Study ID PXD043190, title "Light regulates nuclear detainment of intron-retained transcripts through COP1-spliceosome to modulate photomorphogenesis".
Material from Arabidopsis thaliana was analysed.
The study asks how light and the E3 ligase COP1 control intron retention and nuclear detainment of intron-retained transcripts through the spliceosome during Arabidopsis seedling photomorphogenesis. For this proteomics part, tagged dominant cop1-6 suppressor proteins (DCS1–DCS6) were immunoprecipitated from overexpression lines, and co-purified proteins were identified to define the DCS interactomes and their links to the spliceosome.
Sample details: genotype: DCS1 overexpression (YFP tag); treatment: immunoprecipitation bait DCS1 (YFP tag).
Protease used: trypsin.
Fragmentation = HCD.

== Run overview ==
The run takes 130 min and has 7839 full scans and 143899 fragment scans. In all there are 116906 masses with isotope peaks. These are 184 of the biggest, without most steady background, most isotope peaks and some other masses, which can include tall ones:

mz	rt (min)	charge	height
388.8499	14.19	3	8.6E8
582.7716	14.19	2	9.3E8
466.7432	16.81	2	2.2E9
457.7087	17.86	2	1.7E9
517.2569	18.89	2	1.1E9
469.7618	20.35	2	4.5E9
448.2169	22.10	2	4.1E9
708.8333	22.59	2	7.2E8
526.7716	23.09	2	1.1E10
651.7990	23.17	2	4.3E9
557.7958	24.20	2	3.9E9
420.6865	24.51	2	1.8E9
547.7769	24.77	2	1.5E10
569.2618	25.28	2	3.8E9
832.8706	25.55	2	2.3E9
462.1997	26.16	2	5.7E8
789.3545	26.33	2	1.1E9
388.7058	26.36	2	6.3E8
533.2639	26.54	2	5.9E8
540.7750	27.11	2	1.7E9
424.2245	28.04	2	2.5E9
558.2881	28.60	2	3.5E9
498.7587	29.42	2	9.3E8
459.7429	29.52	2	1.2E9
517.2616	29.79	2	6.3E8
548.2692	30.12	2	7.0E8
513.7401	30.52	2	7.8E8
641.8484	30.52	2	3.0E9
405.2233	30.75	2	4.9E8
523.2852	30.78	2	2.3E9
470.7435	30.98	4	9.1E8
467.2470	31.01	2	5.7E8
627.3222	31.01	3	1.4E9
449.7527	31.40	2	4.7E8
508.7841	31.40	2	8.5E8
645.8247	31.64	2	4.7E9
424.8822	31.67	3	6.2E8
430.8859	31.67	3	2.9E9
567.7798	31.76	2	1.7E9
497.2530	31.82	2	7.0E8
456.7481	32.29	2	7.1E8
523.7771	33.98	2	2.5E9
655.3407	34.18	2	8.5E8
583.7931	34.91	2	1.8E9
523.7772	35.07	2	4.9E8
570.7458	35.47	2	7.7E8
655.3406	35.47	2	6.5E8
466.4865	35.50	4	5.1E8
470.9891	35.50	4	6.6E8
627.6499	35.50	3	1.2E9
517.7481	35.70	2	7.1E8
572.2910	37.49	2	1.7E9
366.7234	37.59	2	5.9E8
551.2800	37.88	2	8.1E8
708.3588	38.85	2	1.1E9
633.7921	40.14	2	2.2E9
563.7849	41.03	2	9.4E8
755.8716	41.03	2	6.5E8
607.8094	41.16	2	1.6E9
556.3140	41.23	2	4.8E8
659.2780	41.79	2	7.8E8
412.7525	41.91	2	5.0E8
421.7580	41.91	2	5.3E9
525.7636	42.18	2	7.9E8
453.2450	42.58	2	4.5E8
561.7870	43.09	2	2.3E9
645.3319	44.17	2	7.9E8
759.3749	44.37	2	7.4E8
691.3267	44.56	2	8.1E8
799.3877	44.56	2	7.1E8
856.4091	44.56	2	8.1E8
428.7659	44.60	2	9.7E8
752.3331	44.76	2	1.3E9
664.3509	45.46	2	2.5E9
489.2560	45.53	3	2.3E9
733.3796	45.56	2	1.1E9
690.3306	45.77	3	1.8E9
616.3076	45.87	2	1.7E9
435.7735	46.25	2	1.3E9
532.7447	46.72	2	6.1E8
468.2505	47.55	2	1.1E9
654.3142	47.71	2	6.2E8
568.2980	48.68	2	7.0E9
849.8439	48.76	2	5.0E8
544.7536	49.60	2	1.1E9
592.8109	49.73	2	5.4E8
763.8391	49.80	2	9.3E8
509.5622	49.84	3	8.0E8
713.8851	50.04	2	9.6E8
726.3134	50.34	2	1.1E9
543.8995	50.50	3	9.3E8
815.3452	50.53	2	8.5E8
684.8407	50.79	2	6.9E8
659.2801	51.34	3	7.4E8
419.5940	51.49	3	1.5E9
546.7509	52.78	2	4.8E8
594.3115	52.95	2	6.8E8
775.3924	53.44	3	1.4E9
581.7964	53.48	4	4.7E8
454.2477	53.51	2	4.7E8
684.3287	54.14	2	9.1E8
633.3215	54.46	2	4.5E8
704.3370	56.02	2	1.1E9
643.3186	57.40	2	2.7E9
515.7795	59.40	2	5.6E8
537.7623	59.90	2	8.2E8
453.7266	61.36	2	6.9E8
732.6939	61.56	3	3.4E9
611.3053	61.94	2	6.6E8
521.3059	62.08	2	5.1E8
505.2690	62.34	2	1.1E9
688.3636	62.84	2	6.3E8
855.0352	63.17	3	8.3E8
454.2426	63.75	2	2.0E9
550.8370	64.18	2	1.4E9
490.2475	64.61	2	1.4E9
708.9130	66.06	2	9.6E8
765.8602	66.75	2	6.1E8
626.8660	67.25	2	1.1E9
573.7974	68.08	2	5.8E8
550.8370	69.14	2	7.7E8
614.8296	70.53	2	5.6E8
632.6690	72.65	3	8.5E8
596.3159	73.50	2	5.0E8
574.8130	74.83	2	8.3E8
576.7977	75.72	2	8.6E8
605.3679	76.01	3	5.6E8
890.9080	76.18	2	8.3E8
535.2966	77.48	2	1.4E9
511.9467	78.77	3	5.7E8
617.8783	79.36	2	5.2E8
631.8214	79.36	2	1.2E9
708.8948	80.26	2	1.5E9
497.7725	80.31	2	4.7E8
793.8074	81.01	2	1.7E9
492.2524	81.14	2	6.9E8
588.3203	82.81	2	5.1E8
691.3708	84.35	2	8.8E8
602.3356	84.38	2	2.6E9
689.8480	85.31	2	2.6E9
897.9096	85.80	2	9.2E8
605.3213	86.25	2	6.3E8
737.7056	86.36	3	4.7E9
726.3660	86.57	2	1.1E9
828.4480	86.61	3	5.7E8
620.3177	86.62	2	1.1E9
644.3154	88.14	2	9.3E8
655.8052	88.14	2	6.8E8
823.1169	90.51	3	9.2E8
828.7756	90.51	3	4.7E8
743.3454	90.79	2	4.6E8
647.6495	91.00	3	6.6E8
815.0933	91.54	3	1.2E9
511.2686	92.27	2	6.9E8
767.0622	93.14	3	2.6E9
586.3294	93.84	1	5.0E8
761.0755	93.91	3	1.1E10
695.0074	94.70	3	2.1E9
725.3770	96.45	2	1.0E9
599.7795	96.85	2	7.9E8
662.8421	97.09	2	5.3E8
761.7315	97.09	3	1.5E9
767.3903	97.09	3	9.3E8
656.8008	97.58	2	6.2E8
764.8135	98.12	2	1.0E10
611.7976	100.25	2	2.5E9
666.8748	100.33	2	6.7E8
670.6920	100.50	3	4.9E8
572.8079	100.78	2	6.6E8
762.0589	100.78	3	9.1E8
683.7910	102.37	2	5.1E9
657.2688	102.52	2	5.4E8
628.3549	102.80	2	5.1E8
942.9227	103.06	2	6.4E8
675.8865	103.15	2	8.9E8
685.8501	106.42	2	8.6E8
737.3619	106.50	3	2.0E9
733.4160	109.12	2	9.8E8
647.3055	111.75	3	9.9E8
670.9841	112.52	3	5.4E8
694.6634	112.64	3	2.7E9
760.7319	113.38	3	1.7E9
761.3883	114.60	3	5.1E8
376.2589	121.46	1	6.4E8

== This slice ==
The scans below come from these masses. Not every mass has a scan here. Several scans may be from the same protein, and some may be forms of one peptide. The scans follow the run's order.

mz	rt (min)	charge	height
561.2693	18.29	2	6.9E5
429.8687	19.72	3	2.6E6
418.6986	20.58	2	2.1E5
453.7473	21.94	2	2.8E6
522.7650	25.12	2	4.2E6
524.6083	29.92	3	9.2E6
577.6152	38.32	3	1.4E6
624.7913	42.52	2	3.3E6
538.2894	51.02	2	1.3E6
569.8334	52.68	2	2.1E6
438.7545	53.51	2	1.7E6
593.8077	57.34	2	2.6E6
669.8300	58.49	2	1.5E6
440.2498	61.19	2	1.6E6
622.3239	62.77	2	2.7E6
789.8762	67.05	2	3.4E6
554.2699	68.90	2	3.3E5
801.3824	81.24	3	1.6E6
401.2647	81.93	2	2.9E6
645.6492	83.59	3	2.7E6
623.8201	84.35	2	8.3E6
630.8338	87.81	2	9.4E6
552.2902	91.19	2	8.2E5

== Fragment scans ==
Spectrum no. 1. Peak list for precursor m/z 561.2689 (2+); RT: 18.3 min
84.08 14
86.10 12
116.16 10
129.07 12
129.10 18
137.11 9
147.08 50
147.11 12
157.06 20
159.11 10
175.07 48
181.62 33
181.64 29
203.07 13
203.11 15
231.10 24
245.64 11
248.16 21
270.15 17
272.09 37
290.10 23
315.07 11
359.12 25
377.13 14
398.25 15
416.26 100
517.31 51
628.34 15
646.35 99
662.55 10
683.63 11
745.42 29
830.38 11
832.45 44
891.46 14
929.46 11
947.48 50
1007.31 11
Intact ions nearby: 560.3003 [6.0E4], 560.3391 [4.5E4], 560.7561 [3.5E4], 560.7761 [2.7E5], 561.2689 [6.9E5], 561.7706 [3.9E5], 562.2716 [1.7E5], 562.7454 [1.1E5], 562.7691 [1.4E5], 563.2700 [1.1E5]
Hits:
1. SSDSVETPATK 99%
Protein: Cytochrome c oxidase subunit 5b-1, mitochondrial (COX5B-1, Q9LW15)
Annotated peaks: 147.11: y(1), 248.16: y(2), 416.26: y(4), 517.31: y(5), 646.35: y(6), 745.42: y(7), 832.45: y(8), 947.48: y(9), 175.07: b(2), 290.10: b(3), 377.13: b(4), 129.10: y(1)-H2O, 398.25: y(4)-H2O, 628.34: y(6)-H2O, 929.46: y(9)-H2O, 157.06: b(2)-H2O, 272.09: b(3)-H2O, 359.12: b(4)-H2O, 147.08: a(2), 203.07: int SD, 203.11: int ET-CO, 231.10: int ET, 270.15: int TPA, 84.08: immonium K-NH3

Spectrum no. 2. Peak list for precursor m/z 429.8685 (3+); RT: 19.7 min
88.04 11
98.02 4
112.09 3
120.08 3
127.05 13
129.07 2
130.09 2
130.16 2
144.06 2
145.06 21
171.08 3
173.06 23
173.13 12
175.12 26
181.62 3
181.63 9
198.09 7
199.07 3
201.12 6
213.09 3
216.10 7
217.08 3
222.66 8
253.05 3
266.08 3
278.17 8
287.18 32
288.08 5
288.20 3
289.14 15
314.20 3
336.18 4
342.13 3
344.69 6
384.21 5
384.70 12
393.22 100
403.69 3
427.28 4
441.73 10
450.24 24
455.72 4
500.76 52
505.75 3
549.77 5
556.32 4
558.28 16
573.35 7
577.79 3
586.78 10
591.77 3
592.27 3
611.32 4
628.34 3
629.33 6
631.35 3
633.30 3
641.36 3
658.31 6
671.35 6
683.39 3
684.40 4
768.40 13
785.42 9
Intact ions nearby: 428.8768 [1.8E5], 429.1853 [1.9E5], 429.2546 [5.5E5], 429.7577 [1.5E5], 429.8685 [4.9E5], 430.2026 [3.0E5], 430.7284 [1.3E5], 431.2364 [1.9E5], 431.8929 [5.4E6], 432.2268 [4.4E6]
Hits:
1. DGDTNPDEIRR 99%
Protein: Protein PLASTID TRANSCRIPTIONALLY ACTIVE 10 (PTAC10, F4JF21)
Annotated peaks: 175.12: y(1), 222.66: y(3)++, 573.35: y(4), 287.18: y(4)++, 344.69: y(5)++, 785.42: y(6), 393.22: y(6)++, 450.24: y(7)++, 500.76: y(8)++, 558.28: y(9)++, 586.78: y(10)++, 173.06: b(2), 288.08: b(3), 314.20: y(2)-NH3, 427.28: y(3)-NH3, 556.32: y(4)-NH3, 278.17: y(4)-H2O++, 671.35: y(5)-NH3, 336.18: y(5)-NH3++, 768.40: y(6)-NH3, 384.21: y(6)-H2O++, 384.70: y(6)-NH3++, 441.73: y(7)-NH3++, 549.77: y(9)-NH3++, 577.79: y(10)-H2O++, 88.04: a(1), 145.06: a(2), 198.09: int TN-H2O, 199.07: int DT-H2O, 213.09: int PD, 216.10: int TN, 217.08: int DT, 342.13: int PDE, 611.32: int PDEIR, 112.09: immonium R-NH3

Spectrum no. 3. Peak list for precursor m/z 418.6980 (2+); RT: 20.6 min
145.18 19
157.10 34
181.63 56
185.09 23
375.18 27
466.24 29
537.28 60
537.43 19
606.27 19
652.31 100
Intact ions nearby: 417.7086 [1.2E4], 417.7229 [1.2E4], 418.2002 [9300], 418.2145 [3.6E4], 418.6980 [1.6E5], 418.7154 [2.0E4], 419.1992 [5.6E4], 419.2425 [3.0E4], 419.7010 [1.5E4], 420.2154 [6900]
Hits:
1. SPDASGFR 99%
Protein: Transmembrane protein (DUF2215) (NEMP_B, F4K567)
Annotated peaks: 466.24: y(4), 537.28: y(5), 652.31: y(6), 375.18: y(7)++, 185.09: b(2), 157.10: a(2)

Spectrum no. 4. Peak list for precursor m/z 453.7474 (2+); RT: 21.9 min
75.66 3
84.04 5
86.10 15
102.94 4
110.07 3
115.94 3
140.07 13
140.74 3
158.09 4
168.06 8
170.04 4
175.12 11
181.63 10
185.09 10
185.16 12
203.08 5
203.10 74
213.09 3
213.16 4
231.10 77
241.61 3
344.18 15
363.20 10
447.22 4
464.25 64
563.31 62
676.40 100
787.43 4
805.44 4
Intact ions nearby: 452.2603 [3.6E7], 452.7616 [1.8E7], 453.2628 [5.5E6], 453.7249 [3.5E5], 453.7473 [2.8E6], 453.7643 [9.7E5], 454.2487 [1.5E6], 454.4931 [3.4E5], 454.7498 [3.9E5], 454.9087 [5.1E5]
Hits:
1. TELVTSTR 99%
Protein: DExH-box ATP-dependent RNA helicase DExH15 chloroplastic (ISE2, B9DFG3)
Annotated peaks: 175.12: y(1), 363.20: y(3), 464.25: y(4), 563.31: y(5), 676.40: y(6), 805.44: y(7), 231.10: b(2), 344.18: b(3), 158.09: y(1)-NH3, 447.22: y(4)-NH3, 787.43: y(7)-H2O, 213.09: b(2)-H2O, 203.10: a(2), 185.16: int LV-CO, 213.16: int LV, 84.04: immonium E-H2O, 86.10: immonium L/I

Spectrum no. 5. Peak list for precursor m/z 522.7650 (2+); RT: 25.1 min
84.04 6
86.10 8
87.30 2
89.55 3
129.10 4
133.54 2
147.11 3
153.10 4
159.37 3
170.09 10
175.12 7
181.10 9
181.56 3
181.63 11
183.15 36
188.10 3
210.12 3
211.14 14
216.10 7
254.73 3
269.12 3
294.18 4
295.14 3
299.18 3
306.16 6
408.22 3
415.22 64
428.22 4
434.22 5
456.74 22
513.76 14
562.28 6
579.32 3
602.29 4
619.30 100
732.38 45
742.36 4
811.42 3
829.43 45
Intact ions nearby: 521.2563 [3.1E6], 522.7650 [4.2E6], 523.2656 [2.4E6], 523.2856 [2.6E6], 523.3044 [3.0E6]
Hits:
1. GGTPIGQQMR 99%
Protein: DEAD-box ATP-dependent RNA helicase 53, mitochondrial (RH53, Q9LUW5) (or a close relative)
Annotated peaks: 175.12: y(1), 306.16: y(2), 434.22: y(3), 562.28: y(4), 619.30: y(5), 732.38: y(6), 829.43: y(7), 415.22: y(7)++, 216.10: b(3), 456.74: y(8)-H2O++, 295.14: b(4)-H2O, 408.22: b(5)-H2O, 188.10: a(3), 513.76: parent-H2O++, 183.15: int PI-CO, 211.14: int PI, 84.04: immonium Q-NH3, 86.10: immonium L/I

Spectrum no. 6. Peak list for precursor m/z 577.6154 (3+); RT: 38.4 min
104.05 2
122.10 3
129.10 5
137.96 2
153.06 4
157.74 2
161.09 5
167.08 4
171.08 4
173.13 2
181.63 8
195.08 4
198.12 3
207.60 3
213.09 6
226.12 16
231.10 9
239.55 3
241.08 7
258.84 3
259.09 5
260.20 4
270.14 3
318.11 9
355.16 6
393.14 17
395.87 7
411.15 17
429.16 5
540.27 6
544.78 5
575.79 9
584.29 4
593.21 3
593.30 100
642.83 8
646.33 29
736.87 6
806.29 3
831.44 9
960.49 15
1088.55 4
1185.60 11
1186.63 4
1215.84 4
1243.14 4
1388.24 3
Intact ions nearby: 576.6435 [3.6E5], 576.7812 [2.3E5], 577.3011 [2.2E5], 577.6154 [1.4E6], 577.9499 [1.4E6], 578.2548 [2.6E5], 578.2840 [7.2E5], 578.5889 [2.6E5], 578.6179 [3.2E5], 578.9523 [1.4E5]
Hits:
1. EESTVPQEGKPSWTR 99%
Protein: Histidine biosynthesis bifunctional protein hisIE, chloroplastic (HISN2, O82768)
Annotated peaks: 646.33: y(5), 831.44: y(7), 960.49: y(8), 1088.55: y(9), 544.78: y(9)++, 1185.60: y(10), 593.30: y(10)++, 642.83: y(11)++, 736.87: y(13)++, 259.09: b(2), 584.29: y(10)-H2O++, 241.08: b(2)-H2O, 429.16: b(4)-H2O, 231.10: a(2), 198.12: int PQ-CO, 226.12: int PQ, 355.16: int PQE, 540.27: int PQEGK

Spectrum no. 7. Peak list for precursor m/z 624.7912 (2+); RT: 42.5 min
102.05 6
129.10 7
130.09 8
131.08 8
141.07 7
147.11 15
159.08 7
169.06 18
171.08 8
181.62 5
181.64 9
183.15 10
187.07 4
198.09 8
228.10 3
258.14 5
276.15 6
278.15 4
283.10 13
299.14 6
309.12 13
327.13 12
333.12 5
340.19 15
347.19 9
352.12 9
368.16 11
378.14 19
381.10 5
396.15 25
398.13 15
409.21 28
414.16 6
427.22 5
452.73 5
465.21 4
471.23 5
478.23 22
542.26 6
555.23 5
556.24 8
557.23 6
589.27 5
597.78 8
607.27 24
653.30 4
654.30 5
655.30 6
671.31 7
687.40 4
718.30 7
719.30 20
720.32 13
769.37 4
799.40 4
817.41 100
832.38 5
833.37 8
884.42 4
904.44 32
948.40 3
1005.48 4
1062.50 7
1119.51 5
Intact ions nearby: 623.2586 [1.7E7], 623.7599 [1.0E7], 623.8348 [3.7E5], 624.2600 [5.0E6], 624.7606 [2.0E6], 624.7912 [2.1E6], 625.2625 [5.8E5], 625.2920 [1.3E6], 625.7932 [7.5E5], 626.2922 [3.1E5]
Hits:
1. EGGTSPIEMAEK 99%
Protein: Adenylyl-sulfate kinase 1, chloroplastic (APK1, Q43295)
Annotated peaks: 147.11: y(1), 276.15: y(2), 347.19: y(3), 478.23: y(4), 607.27: y(5), 817.41: y(7), 409.21: y(7)++, 904.44: y(8), 452.73: y(8)++, 1005.48: y(9), 1062.50: y(10), 187.07: b(2), 129.10: y(1)-H2O, 130.09: y(1)-NH3, 258.14: y(2)-H2O, 589.27: y(5)-H2O, 799.40: y(7)-H2O, 169.06: b(2)-H2O, 327.13: b(4)-H2O, 414.16: b(5)-H2O, 102.05: a(1), 159.08: a(2), 340.19: int PIE, 427.22: int SPIE, 471.23: int PIEM, 542.26: int PIEMA, 671.31: int PIEMAE

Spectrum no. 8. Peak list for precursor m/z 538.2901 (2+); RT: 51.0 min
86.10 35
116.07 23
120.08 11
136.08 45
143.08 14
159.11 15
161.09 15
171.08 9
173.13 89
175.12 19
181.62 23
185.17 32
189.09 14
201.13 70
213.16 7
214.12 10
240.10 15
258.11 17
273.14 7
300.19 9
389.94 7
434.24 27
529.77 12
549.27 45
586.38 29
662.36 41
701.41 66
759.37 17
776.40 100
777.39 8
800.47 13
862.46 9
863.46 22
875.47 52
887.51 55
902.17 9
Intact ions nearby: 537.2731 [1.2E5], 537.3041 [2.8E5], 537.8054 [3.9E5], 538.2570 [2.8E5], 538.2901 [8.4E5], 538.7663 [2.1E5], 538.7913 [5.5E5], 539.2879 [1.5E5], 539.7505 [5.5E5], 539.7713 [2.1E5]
Hits:
1. SLVNLDTSAR 99%
Protein: Hyccin (At5g64090, A0A178UFA2)
Annotated peaks: 175.12: y(1), 434.24: y(4), 549.27: y(5), 662.36: y(6), 776.40: y(7), 875.47: y(8), 201.13: b(2), 300.19: b(3), 759.37: y(7)-NH3, 173.13: a(2), 161.09: int TS-CO, 171.08: int TS-H2O, 185.17: int LV-CO, 189.09: int TS, 213.16: int LV, 214.12: int VN, 86.10: immonium L/I

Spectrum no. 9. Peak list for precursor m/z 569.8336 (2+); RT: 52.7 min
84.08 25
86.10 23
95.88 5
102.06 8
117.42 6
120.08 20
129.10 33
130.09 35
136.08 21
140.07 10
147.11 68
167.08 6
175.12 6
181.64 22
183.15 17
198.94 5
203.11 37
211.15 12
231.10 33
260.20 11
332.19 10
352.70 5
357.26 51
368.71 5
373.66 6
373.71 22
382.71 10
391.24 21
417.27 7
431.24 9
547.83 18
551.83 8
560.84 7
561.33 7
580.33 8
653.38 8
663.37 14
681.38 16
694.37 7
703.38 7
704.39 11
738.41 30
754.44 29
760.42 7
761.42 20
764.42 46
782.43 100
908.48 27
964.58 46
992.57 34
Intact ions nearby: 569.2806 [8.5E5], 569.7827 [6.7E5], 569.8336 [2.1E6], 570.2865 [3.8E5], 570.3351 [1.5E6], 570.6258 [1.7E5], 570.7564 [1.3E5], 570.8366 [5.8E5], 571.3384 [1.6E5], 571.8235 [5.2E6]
Hits:
1. RLFYTTPLK 99%
Protein: DExH-box ATP-dependent RNA helicase DExH15 chloroplastic (ISE2, B9DFG3)
Annotated peaks: 147.11: y(1), 260.20: y(2), 357.26: y(3), 417.27: b(3), 580.33: b(4), 681.38: b(5), 782.43: b(6), 992.57: b(8), 129.10: y(1)-H2O, 130.09: y(1)-NH3, 663.37: b(5)-H2O, 332.19: b(5)-H2O++, 764.42: b(6)-H2O, 382.71: b(6)-H2O++, 431.24: b(7)-H2O++, 754.44: a(6), 964.58: a(8), 560.84: parent-H2O++, 561.33: parent-NH3++, 183.15: int PL-CO, 203.11: int TT, 211.15: int PL, 84.08: immonium K-NH3, 86.10: immonium L/I, 120.08: immonium F, 136.08: immonium Y

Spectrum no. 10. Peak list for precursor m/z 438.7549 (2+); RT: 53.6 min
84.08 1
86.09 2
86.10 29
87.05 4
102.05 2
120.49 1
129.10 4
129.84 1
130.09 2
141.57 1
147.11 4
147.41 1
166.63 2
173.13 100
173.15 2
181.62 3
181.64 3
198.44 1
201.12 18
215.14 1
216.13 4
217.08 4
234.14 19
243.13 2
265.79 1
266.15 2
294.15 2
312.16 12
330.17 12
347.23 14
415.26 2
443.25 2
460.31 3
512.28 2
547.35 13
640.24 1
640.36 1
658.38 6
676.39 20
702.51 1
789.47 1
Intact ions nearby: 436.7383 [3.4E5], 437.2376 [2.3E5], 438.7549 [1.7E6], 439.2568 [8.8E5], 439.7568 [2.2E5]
Hits:
1. SLESIISK 99%
Protein: Histidine biosynthesis bifunctional protein hisIE, chloroplastic (HISN2, O82768)
Annotated peaks: 147.11: y(1), 234.14: y(2), 347.23: y(3), 460.31: y(4), 547.35: y(5), 676.39: y(6), 789.47: y(7), 201.12: b(2), 330.17: b(3), 129.10: y(1)-H2O, 130.09: y(1)-NH3, 216.13: y(2)-H2O, 658.38: y(6)-H2O, 312.16: b(3)-H2O, 173.13: a(2), 215.14: int LE-CO, 217.08: int ES, 243.13: int LE, 443.25: int LESI, 84.08: immonium K-NH3, 86.10: immonium L/I, 102.05: immonium E

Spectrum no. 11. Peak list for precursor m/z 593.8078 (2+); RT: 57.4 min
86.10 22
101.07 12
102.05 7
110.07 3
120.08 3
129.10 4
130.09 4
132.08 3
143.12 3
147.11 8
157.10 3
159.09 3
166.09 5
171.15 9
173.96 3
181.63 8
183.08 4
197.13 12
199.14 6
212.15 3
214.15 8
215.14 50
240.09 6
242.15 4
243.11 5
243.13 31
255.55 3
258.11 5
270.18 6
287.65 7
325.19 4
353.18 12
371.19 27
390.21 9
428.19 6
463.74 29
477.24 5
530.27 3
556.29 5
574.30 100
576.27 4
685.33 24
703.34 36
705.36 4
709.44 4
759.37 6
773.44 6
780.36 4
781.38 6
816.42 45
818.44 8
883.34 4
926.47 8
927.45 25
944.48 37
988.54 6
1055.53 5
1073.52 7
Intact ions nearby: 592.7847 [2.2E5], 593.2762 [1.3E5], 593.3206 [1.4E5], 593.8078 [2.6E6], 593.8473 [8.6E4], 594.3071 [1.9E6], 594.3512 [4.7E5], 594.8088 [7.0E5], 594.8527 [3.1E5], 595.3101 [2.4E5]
Hits:
1. LEQIEPSGWK 99%
Protein: DExH-box ATP-dependent RNA helicase DExH15 chloroplastic (ISE2, B9DFG3)
Annotated peaks: 147.11: y(1), 390.21: y(3), 477.24: y(4), 574.30: y(5), 287.65: y(5)++, 703.34: y(6), 816.42: y(7), 944.48: y(8), 1073.52: y(9), 243.13: b(2), 371.19: b(3), 129.10: y(1)-H2O, 130.09: y(1)-NH3, 556.29: y(5)-H2O, 685.33: y(6)-H2O, 926.47: y(8)-H2O, 927.45: y(8)-NH3, 463.74: y(8)-H2O++, 353.18: b(3)-H2O, 215.14: a(2), 214.15: int QI-CO, 242.15: int QI, 258.11: int EQ, 428.19: int PSGW, 86.10: immonium L/I, 101.07: immonium Q, 102.05: immonium E, 159.09: immonium W

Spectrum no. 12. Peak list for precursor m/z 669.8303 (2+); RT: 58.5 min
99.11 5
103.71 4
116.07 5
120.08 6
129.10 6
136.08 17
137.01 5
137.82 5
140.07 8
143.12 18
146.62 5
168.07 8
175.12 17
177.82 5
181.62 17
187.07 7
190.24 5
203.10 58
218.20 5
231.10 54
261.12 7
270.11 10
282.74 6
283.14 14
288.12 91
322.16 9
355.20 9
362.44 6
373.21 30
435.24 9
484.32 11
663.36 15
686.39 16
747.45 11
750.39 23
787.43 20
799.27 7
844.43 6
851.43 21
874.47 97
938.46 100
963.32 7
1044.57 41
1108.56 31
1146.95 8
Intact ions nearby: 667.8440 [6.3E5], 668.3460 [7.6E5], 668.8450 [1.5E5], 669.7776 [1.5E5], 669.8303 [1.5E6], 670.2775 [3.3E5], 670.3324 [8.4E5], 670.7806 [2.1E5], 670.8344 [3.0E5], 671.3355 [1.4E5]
Hits:
1. TEGISTSDIIM[Oxidation]R 99%
Protein: Choline-phosphate cytidylyltransferase 1 (CCT1, Q9ZV56) (or a close relative)
Annotated peaks: 175.12: y(1), 322.16: y(2), 435.24: y(3), 663.36: y(5), 750.39: y(6), 851.43: y(7), 938.46: y(8), 1108.56: y(10), 231.10: b(2), 288.12: b(3), 484.32: y(4)-CH4SO, 686.39: y(6)-CH4SO, 787.43: y(7)-CH4SO, 874.47: y(8)-CH4SO, 1044.57: y(10)-CH4SO, 270.11: b(3)-H2O, 203.10: a(2), 187.07: int EG

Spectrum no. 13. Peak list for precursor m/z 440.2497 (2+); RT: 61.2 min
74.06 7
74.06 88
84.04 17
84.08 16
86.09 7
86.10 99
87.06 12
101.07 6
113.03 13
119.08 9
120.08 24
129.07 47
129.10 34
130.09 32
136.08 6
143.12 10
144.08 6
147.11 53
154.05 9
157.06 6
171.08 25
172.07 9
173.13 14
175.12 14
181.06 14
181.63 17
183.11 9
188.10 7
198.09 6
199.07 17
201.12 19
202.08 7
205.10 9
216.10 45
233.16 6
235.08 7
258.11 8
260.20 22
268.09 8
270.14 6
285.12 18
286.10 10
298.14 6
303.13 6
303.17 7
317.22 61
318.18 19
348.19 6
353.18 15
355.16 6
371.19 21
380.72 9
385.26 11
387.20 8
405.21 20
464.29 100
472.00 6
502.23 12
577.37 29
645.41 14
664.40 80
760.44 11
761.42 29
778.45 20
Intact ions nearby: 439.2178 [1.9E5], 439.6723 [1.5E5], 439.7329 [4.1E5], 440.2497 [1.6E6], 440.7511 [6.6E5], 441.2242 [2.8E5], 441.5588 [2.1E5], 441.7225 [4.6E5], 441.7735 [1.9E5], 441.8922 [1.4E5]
Hits:
1. TNSLFGLK 99%
Protein: Uncharacterized protein PAM68-like (At5g52780, Q9LTD9)
Annotated peaks: 147.11: y(1), 260.20: y(2), 317.22: y(3), 464.29: y(4), 577.37: y(5), 664.40: y(6), 778.45: y(7), 216.10: b(2), 303.13: b(3), 129.10: y(1)-H2O, 130.09: y(1)-NH3, 760.44: y(7)-H2O, 761.42: y(7)-NH3, 380.72: y(7)-H2O++, 198.09: b(2)-H2O, 199.07: b(2)-NH3, 285.12: b(3)-H2O, 286.10: b(3)-NH3, 74.06: a(1), 188.10: a(2), 173.13: int SL-CO, 183.11: int SL-H2O, 201.12: int SL, 202.08: int NS, 205.10: int FG, 318.18: int LFG, 348.19: int SLF, 405.21: int SLFG, 84.08: immonium K-NH3, 86.10: immonium L/I, 87.06: immonium N, 120.08: immonium F

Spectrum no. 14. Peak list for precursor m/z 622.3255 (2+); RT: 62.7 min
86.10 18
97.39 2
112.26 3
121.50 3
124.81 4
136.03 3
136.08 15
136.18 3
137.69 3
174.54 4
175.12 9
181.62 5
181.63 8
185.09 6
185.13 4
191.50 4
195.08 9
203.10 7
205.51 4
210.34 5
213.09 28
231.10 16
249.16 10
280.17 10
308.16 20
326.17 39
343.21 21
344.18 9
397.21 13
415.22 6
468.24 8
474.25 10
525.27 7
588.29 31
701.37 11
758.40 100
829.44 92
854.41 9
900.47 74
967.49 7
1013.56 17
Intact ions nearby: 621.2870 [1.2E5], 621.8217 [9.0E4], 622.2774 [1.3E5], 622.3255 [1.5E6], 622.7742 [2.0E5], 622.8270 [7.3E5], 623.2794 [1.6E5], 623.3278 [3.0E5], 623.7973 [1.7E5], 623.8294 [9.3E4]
Hits:
1. ETLAAGINMPAR 99%
Protein: DExH-box ATP-dependent RNA helicase DExH15 chloroplastic (ISE2, B9DFG3)
Annotated peaks: 175.12: y(1), 343.21: y(3), 474.25: y(4), 588.29: y(5), 701.37: y(6), 758.40: y(7), 829.44: y(8), 900.47: y(9), 1013.56: y(10), 231.10: b(2), 344.18: b(3), 415.22: b(4), 213.09: b(2)-H2O, 326.17: b(3)-H2O, 397.21: b(4)-H2O, 468.24: b(5)-H2O, 525.27: b(6)-H2O, 203.10: a(2), 185.13: int LA, 86.10: immonium L/I

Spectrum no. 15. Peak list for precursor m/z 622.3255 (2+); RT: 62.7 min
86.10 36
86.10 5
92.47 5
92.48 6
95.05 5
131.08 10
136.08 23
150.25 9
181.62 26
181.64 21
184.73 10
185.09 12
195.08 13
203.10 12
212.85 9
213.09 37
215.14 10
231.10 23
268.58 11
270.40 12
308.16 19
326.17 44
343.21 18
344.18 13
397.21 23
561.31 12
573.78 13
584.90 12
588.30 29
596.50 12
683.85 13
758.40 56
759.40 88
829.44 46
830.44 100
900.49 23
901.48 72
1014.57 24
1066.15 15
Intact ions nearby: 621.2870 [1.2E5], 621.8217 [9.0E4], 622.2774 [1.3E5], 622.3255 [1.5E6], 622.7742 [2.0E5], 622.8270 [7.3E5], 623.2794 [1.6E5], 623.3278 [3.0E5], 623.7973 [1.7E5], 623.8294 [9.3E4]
The same precursor as scan 14 and at about the same time. Recurring here: that scan's b(2), b(3), y(3), y(5), y(7), y(8) and y(9).
Hits:
1. ETLAAGINMPAR 99%
Protein: DExH-box ATP-dependent RNA helicase DExH15 chloroplastic (ISE2, B9DFG3)
Annotated peaks: 343.21: y(3), 588.30: y(5), 758.40: y(7), 829.44: y(8), 900.49: y(9), 231.10: b(2), 344.18: b(3), 213.09: b(2)-H2O, 326.17: b(3)-H2O, 397.21: b(4)-H2O, 203.10: a(2), 86.10: immonium L/I

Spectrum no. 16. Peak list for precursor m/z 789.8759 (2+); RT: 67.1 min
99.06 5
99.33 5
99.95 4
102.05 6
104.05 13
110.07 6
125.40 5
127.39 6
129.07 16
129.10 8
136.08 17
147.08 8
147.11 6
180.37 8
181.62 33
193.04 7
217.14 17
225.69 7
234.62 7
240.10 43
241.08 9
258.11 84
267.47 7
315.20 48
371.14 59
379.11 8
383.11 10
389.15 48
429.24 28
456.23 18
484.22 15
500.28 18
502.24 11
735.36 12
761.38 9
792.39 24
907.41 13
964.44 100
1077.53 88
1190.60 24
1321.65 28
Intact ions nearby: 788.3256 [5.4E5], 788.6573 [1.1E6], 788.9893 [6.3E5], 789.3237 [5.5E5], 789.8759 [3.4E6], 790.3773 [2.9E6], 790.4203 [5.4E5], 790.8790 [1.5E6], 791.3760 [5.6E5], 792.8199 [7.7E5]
Hits:
1. EQMILGDYEANPAK 99%
Protein: Protein PLASTID TRANSCRIPTIONALLY ACTIVE 10 (PTAC10, F4JF21)
Annotated peaks: 147.11: y(1), 315.20: y(3), 429.24: y(4), 500.28: y(5), 792.39: y(7), 907.41: y(8), 964.44: y(9), 1077.53: y(10), 1190.60: y(11), 1321.65: y(12), 258.11: b(2), 389.15: b(3), 502.24: b(4), 129.10: y(1)-H2O, 240.10: b(2)-H2O, 241.08: b(2)-NH3, 371.14: b(3)-H2O, 484.22: b(4)-H2O, 102.05: a(1), 104.05: immonium M, 136.08: immonium Y

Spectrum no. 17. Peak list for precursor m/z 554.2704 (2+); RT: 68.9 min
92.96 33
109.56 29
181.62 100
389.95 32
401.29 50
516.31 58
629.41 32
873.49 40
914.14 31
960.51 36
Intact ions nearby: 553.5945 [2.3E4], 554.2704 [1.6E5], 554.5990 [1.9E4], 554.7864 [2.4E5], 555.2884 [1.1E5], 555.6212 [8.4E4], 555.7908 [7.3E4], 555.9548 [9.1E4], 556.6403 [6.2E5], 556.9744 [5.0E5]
Hits:
1. M[Oxidation]SDELDLLR 90%
Protein: Kinesin-like protein KIN-7K, chloroplastic (KIN7K, F4J8L3)
Annotated peaks: 401.29: y(3), 516.31: y(4), 629.41: y(5), 960.51: y(8)

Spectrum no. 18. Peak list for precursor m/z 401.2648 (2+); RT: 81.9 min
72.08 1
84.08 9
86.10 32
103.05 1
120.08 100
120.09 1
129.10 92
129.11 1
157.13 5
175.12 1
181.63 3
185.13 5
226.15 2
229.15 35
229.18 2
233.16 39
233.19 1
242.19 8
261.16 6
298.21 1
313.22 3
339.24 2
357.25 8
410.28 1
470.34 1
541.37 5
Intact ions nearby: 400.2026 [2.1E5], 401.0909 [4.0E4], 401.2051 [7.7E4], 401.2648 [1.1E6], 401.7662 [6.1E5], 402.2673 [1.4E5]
Hits:
1. FLALKPL 95%
Protein: DExH-box ATP-dependent RNA helicase DExH15 chloroplastic (ISE2, B9DFG3)
Annotated peaks: 229.15: y(2), 357.25: y(3), 470.34: y(4), 541.37: y(5), 261.16: b(2), 339.24: y(3)-H2O, 233.16: a(2), 157.13: int LA-CO, 185.13: int LA, 226.15: int KP, 242.19: int LK, 298.21: int LAL, 313.22: int ALK, 410.28: int ALKP, 84.08: immonium K-NH3, 86.10: immonium L/I, 120.08: immonium F

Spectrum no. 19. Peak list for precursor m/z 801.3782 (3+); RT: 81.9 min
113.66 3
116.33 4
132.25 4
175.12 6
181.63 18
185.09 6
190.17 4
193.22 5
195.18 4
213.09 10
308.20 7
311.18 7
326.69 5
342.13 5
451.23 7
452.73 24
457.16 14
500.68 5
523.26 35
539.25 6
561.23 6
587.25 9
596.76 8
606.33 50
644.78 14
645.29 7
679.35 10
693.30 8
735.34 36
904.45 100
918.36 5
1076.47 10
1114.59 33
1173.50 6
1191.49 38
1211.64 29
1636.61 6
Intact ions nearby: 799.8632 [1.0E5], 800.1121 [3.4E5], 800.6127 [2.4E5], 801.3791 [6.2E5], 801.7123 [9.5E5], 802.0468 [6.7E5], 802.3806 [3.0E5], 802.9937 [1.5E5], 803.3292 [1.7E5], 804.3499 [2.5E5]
Hits:
1. PGRPDPDPEDDPPIPQEVFER 99%
Protein: Uncharacterized protein PAM68-like (At5g52780, Q9LTD9)
Annotated peaks: 175.12: y(1), 451.23: y(3), 679.35: y(5), 904.45: y(7), 452.73: y(7)++, 1114.59: y(9), 1211.64: y(10), 606.33: y(10)++, 311.18: b(3), 523.26: b(5), 735.34: b(7), 1076.47: b(10), 1191.49: b(11), 644.78: b(12)++, 693.30: b(13)++, 587.25: b(11)-H2O++, 185.09: int PD-CO, 213.09: int PD, 308.20: int PPI, 342.13: int DPE, 457.16: int DPED

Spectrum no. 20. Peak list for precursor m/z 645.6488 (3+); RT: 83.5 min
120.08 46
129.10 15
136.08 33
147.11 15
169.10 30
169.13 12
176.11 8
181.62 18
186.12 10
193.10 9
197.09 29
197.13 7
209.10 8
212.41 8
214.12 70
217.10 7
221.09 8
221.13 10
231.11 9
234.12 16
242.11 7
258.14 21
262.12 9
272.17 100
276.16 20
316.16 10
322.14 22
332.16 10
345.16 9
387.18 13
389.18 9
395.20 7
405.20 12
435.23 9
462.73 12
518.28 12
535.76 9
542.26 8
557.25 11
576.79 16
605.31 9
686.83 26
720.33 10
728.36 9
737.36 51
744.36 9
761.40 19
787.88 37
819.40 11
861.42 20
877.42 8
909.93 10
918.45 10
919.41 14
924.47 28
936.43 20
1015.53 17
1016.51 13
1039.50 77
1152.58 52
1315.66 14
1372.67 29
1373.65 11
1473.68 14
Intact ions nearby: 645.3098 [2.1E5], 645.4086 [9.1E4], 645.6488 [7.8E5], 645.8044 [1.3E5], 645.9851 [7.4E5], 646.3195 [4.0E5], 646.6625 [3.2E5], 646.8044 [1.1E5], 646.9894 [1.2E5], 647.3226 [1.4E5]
Hits:
1. VNFTTGYIDYDKLEEK 99%
Protein: Serine hydroxymethyltransferase 4 (SHM4, O23254)
Annotated peaks: 147.11: y(1), 276.16: y(2), 405.20: y(3), 518.28: y(4), 761.40: y(6), 924.47: y(7), 462.73: y(7)++, 1039.50: y(8), 1152.58: y(9), 576.79: y(9)++, 1315.66: y(10), 1372.67: y(11), 686.83: y(11)++, 737.36: y(12)++, 787.88: y(13)++, 861.42: y(14)++, 918.45: y(15)++, 214.12: b(2), 129.10: y(1)-H2O, 258.14: y(2)-H2O, 387.18: y(3)-H2O, 728.36: y(12)-H2O++, 909.93: y(15)-NH3++, 197.09: b(2)-NH3, 186.12: a(2), 193.10: int GY-CO, 221.09: int GY, 234.12: int NF-CO, 262.12: int NF, 322.14: int TGY, 120.08: immonium F, 136.08: immonium Y

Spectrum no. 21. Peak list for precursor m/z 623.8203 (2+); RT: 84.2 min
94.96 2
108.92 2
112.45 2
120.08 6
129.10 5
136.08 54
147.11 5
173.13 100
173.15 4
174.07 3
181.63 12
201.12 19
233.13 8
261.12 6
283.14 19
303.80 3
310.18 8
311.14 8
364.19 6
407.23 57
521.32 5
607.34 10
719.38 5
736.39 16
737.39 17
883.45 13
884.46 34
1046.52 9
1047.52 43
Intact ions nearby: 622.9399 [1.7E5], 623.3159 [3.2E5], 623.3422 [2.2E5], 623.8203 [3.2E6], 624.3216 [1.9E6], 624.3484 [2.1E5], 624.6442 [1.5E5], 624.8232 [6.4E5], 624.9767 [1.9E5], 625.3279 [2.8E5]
Hits:
1. SIYFESLPYK 99%
Protein: Serine hydroxymethyltransferase 4 (SHM4, O23254)
Annotated peaks: 147.11: y(1), 310.18: y(2), 407.23: y(3), 607.34: y(5), 736.39: y(6), 883.45: y(7), 1046.52: y(8), 201.12: b(2), 364.19: b(3), 129.10: y(1)-H2O, 173.13: a(2), 233.13: int PY-CO, 261.12: int PY, 283.14: int YF-CO, 311.14: int YF, 120.08: immonium F, 136.08: immonium Y

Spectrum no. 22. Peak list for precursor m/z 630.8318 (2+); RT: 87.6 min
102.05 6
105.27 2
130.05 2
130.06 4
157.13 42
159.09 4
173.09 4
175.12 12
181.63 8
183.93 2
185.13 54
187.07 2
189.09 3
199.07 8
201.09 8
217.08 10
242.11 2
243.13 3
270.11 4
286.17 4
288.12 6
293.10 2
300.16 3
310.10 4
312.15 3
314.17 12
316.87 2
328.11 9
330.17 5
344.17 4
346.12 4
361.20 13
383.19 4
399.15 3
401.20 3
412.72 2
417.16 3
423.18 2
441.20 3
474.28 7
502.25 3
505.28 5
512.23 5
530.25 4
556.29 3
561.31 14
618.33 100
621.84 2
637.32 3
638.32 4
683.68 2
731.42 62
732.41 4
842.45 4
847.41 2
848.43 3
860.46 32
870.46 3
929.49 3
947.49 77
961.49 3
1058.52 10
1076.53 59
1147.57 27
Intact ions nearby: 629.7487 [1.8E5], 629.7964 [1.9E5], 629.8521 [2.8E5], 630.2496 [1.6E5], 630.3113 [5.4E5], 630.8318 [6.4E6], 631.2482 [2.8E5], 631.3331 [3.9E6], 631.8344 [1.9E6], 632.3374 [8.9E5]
Hits:
1. LAESELGSLWR 99%
Protein: DExH-box ATP-dependent RNA helicase DExH15 chloroplastic (ISE2, B9DFG3)
Annotated peaks: 175.12: y(1), 361.20: y(2), 474.28: y(3), 561.31: y(4), 618.33: y(5), 731.42: y(6), 860.46: y(7), 947.49: y(8), 1076.53: y(9), 1147.57: y(10), 185.13: b(2), 314.17: b(3), 401.20: b(4), 530.25: b(5), 344.17: y(2)-NH3, 842.45: y(7)-H2O, 929.49: y(8)-H2O, 1058.52: y(9)-H2O, 383.19: b(4)-H2O, 512.23: b(5)-H2O, 157.13: a(2), 286.17: a(3), 502.25: a(5), 173.09: int AE-CO, 189.09: int ES-CO, 199.07: int ES-H2O, 201.09: int AE, 217.08: int ES, 243.13: int EL, 270.11: int AES-H2O, 288.12: int AES, 300.16: int ELG, 312.15: int SEL-H2O, 328.11: int ESE-H2O, 330.17: int SEL, 346.12: int ESE, 417.16: int AESE, 102.05: immonium E, 159.09: immonium W

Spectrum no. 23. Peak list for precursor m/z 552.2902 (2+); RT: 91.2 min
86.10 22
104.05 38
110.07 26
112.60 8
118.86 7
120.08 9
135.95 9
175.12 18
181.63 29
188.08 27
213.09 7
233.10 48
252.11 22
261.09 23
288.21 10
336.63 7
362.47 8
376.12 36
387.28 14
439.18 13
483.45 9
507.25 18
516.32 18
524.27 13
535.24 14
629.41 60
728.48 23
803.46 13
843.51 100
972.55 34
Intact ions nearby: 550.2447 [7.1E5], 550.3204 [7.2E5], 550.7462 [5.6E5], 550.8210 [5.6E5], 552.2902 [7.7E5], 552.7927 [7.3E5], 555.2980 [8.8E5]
Hits:
1. MEDVLEVLR 99%
Protein: Histidine biosynthesis bifunctional protein hisIE, chloroplastic (HISN2, O82768)
Annotated peaks: 175.12: y(1), 288.21: y(2), 387.28: y(3), 516.32: y(4), 629.41: y(5), 728.48: y(6), 843.51: y(7), 972.55: y(8), 261.09: b(2), 376.12: b(3), 233.10: a(2), 86.10: immonium L/I, 104.05: immonium M

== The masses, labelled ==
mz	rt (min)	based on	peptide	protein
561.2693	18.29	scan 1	SSDSVETPATK	COX5B-1
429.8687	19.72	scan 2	DGDTNPDEIRR	PTAC10
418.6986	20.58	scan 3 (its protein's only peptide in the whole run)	SPDASGFR	Transmembrane protein (DUF2215) (F4K567) (rests on one peptide)
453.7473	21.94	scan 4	TELVTSTR	ISE2
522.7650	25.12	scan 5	GGTPIGQQMR	RH53 (or a close relative)
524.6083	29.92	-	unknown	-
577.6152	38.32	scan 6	EESTVPQEGKPSWTR	HISN2
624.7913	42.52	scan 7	EGGTSPIEMAEK	APK1
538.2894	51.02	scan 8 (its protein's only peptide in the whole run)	SLVNLDTSAR	Hyccin (A0A178UFA2) (rests on one peptide)
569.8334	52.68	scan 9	RLFYTTPLK	ISE2
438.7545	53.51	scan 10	SLESIISK	HISN2
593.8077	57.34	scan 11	LEQIEPSGWK	ISE2
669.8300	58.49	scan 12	TEGISTSDIIM[Oxidation]R	CCT1 (or a close relative)
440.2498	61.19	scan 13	TNSLFGLK	At5g52780
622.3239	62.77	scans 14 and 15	ETLAAGINMPAR	ISE2
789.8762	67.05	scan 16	EQMILGDYEANPAK	PTAC10
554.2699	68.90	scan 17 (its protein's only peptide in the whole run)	M[Oxidation]SDELDLLR	KIN7K (rests on one peptide)
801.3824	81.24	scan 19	PGRPDPDPEDDPPIPQEVFER	At5g52780
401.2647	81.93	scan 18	FLALKPL	ISE2
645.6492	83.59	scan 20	VNFTTGYIDYDKLEEK	SHM4
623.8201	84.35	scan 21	SIYFESLPYK	SHM4
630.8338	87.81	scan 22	LAESELGSLWR	ISE2
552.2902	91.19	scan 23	MEDVLEVLR	HISN2

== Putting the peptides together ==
- Scans 2 and 16: 2 peptides of Protein PLASTID TRANSCRIPTIONALLY ACTIVE 10 (PTAC10, F4JF21). These scans cover residues 363-373 and 411-424 of its 668 residues.
- Scans 4, 9, 11, 14, 15, 18 and 22: 6 peptides of DExH-box ATP-dependent RNA helicase DExH15 chloroplastic (ISE2, B9DFG3). These scans cover residues 199-207, 326-333, 529-540, 732-738, 869-879 and 970-979 of its 1171 residues.
- Scans 6, 10 and 23: 3 peptides of Histidine biosynthesis bifunctional protein hisIE, chloroplastic (HISN2, O82768). These scans cover residues 178-185, 188-202 and 257-265 of its 281 residues.
- Scans 13 and 19: 2 peptides of Uncharacterized protein PAM68-like (At5g52780, Q9LTD9). These scans cover residues 59-79 and 147-154 of its 168 residues.
- Scans 20 and 21: 2 peptides of Serine hydroxymethyltransferase 4 (SHM4, O23254). These scans cover residues 151-176 of its 471 residues.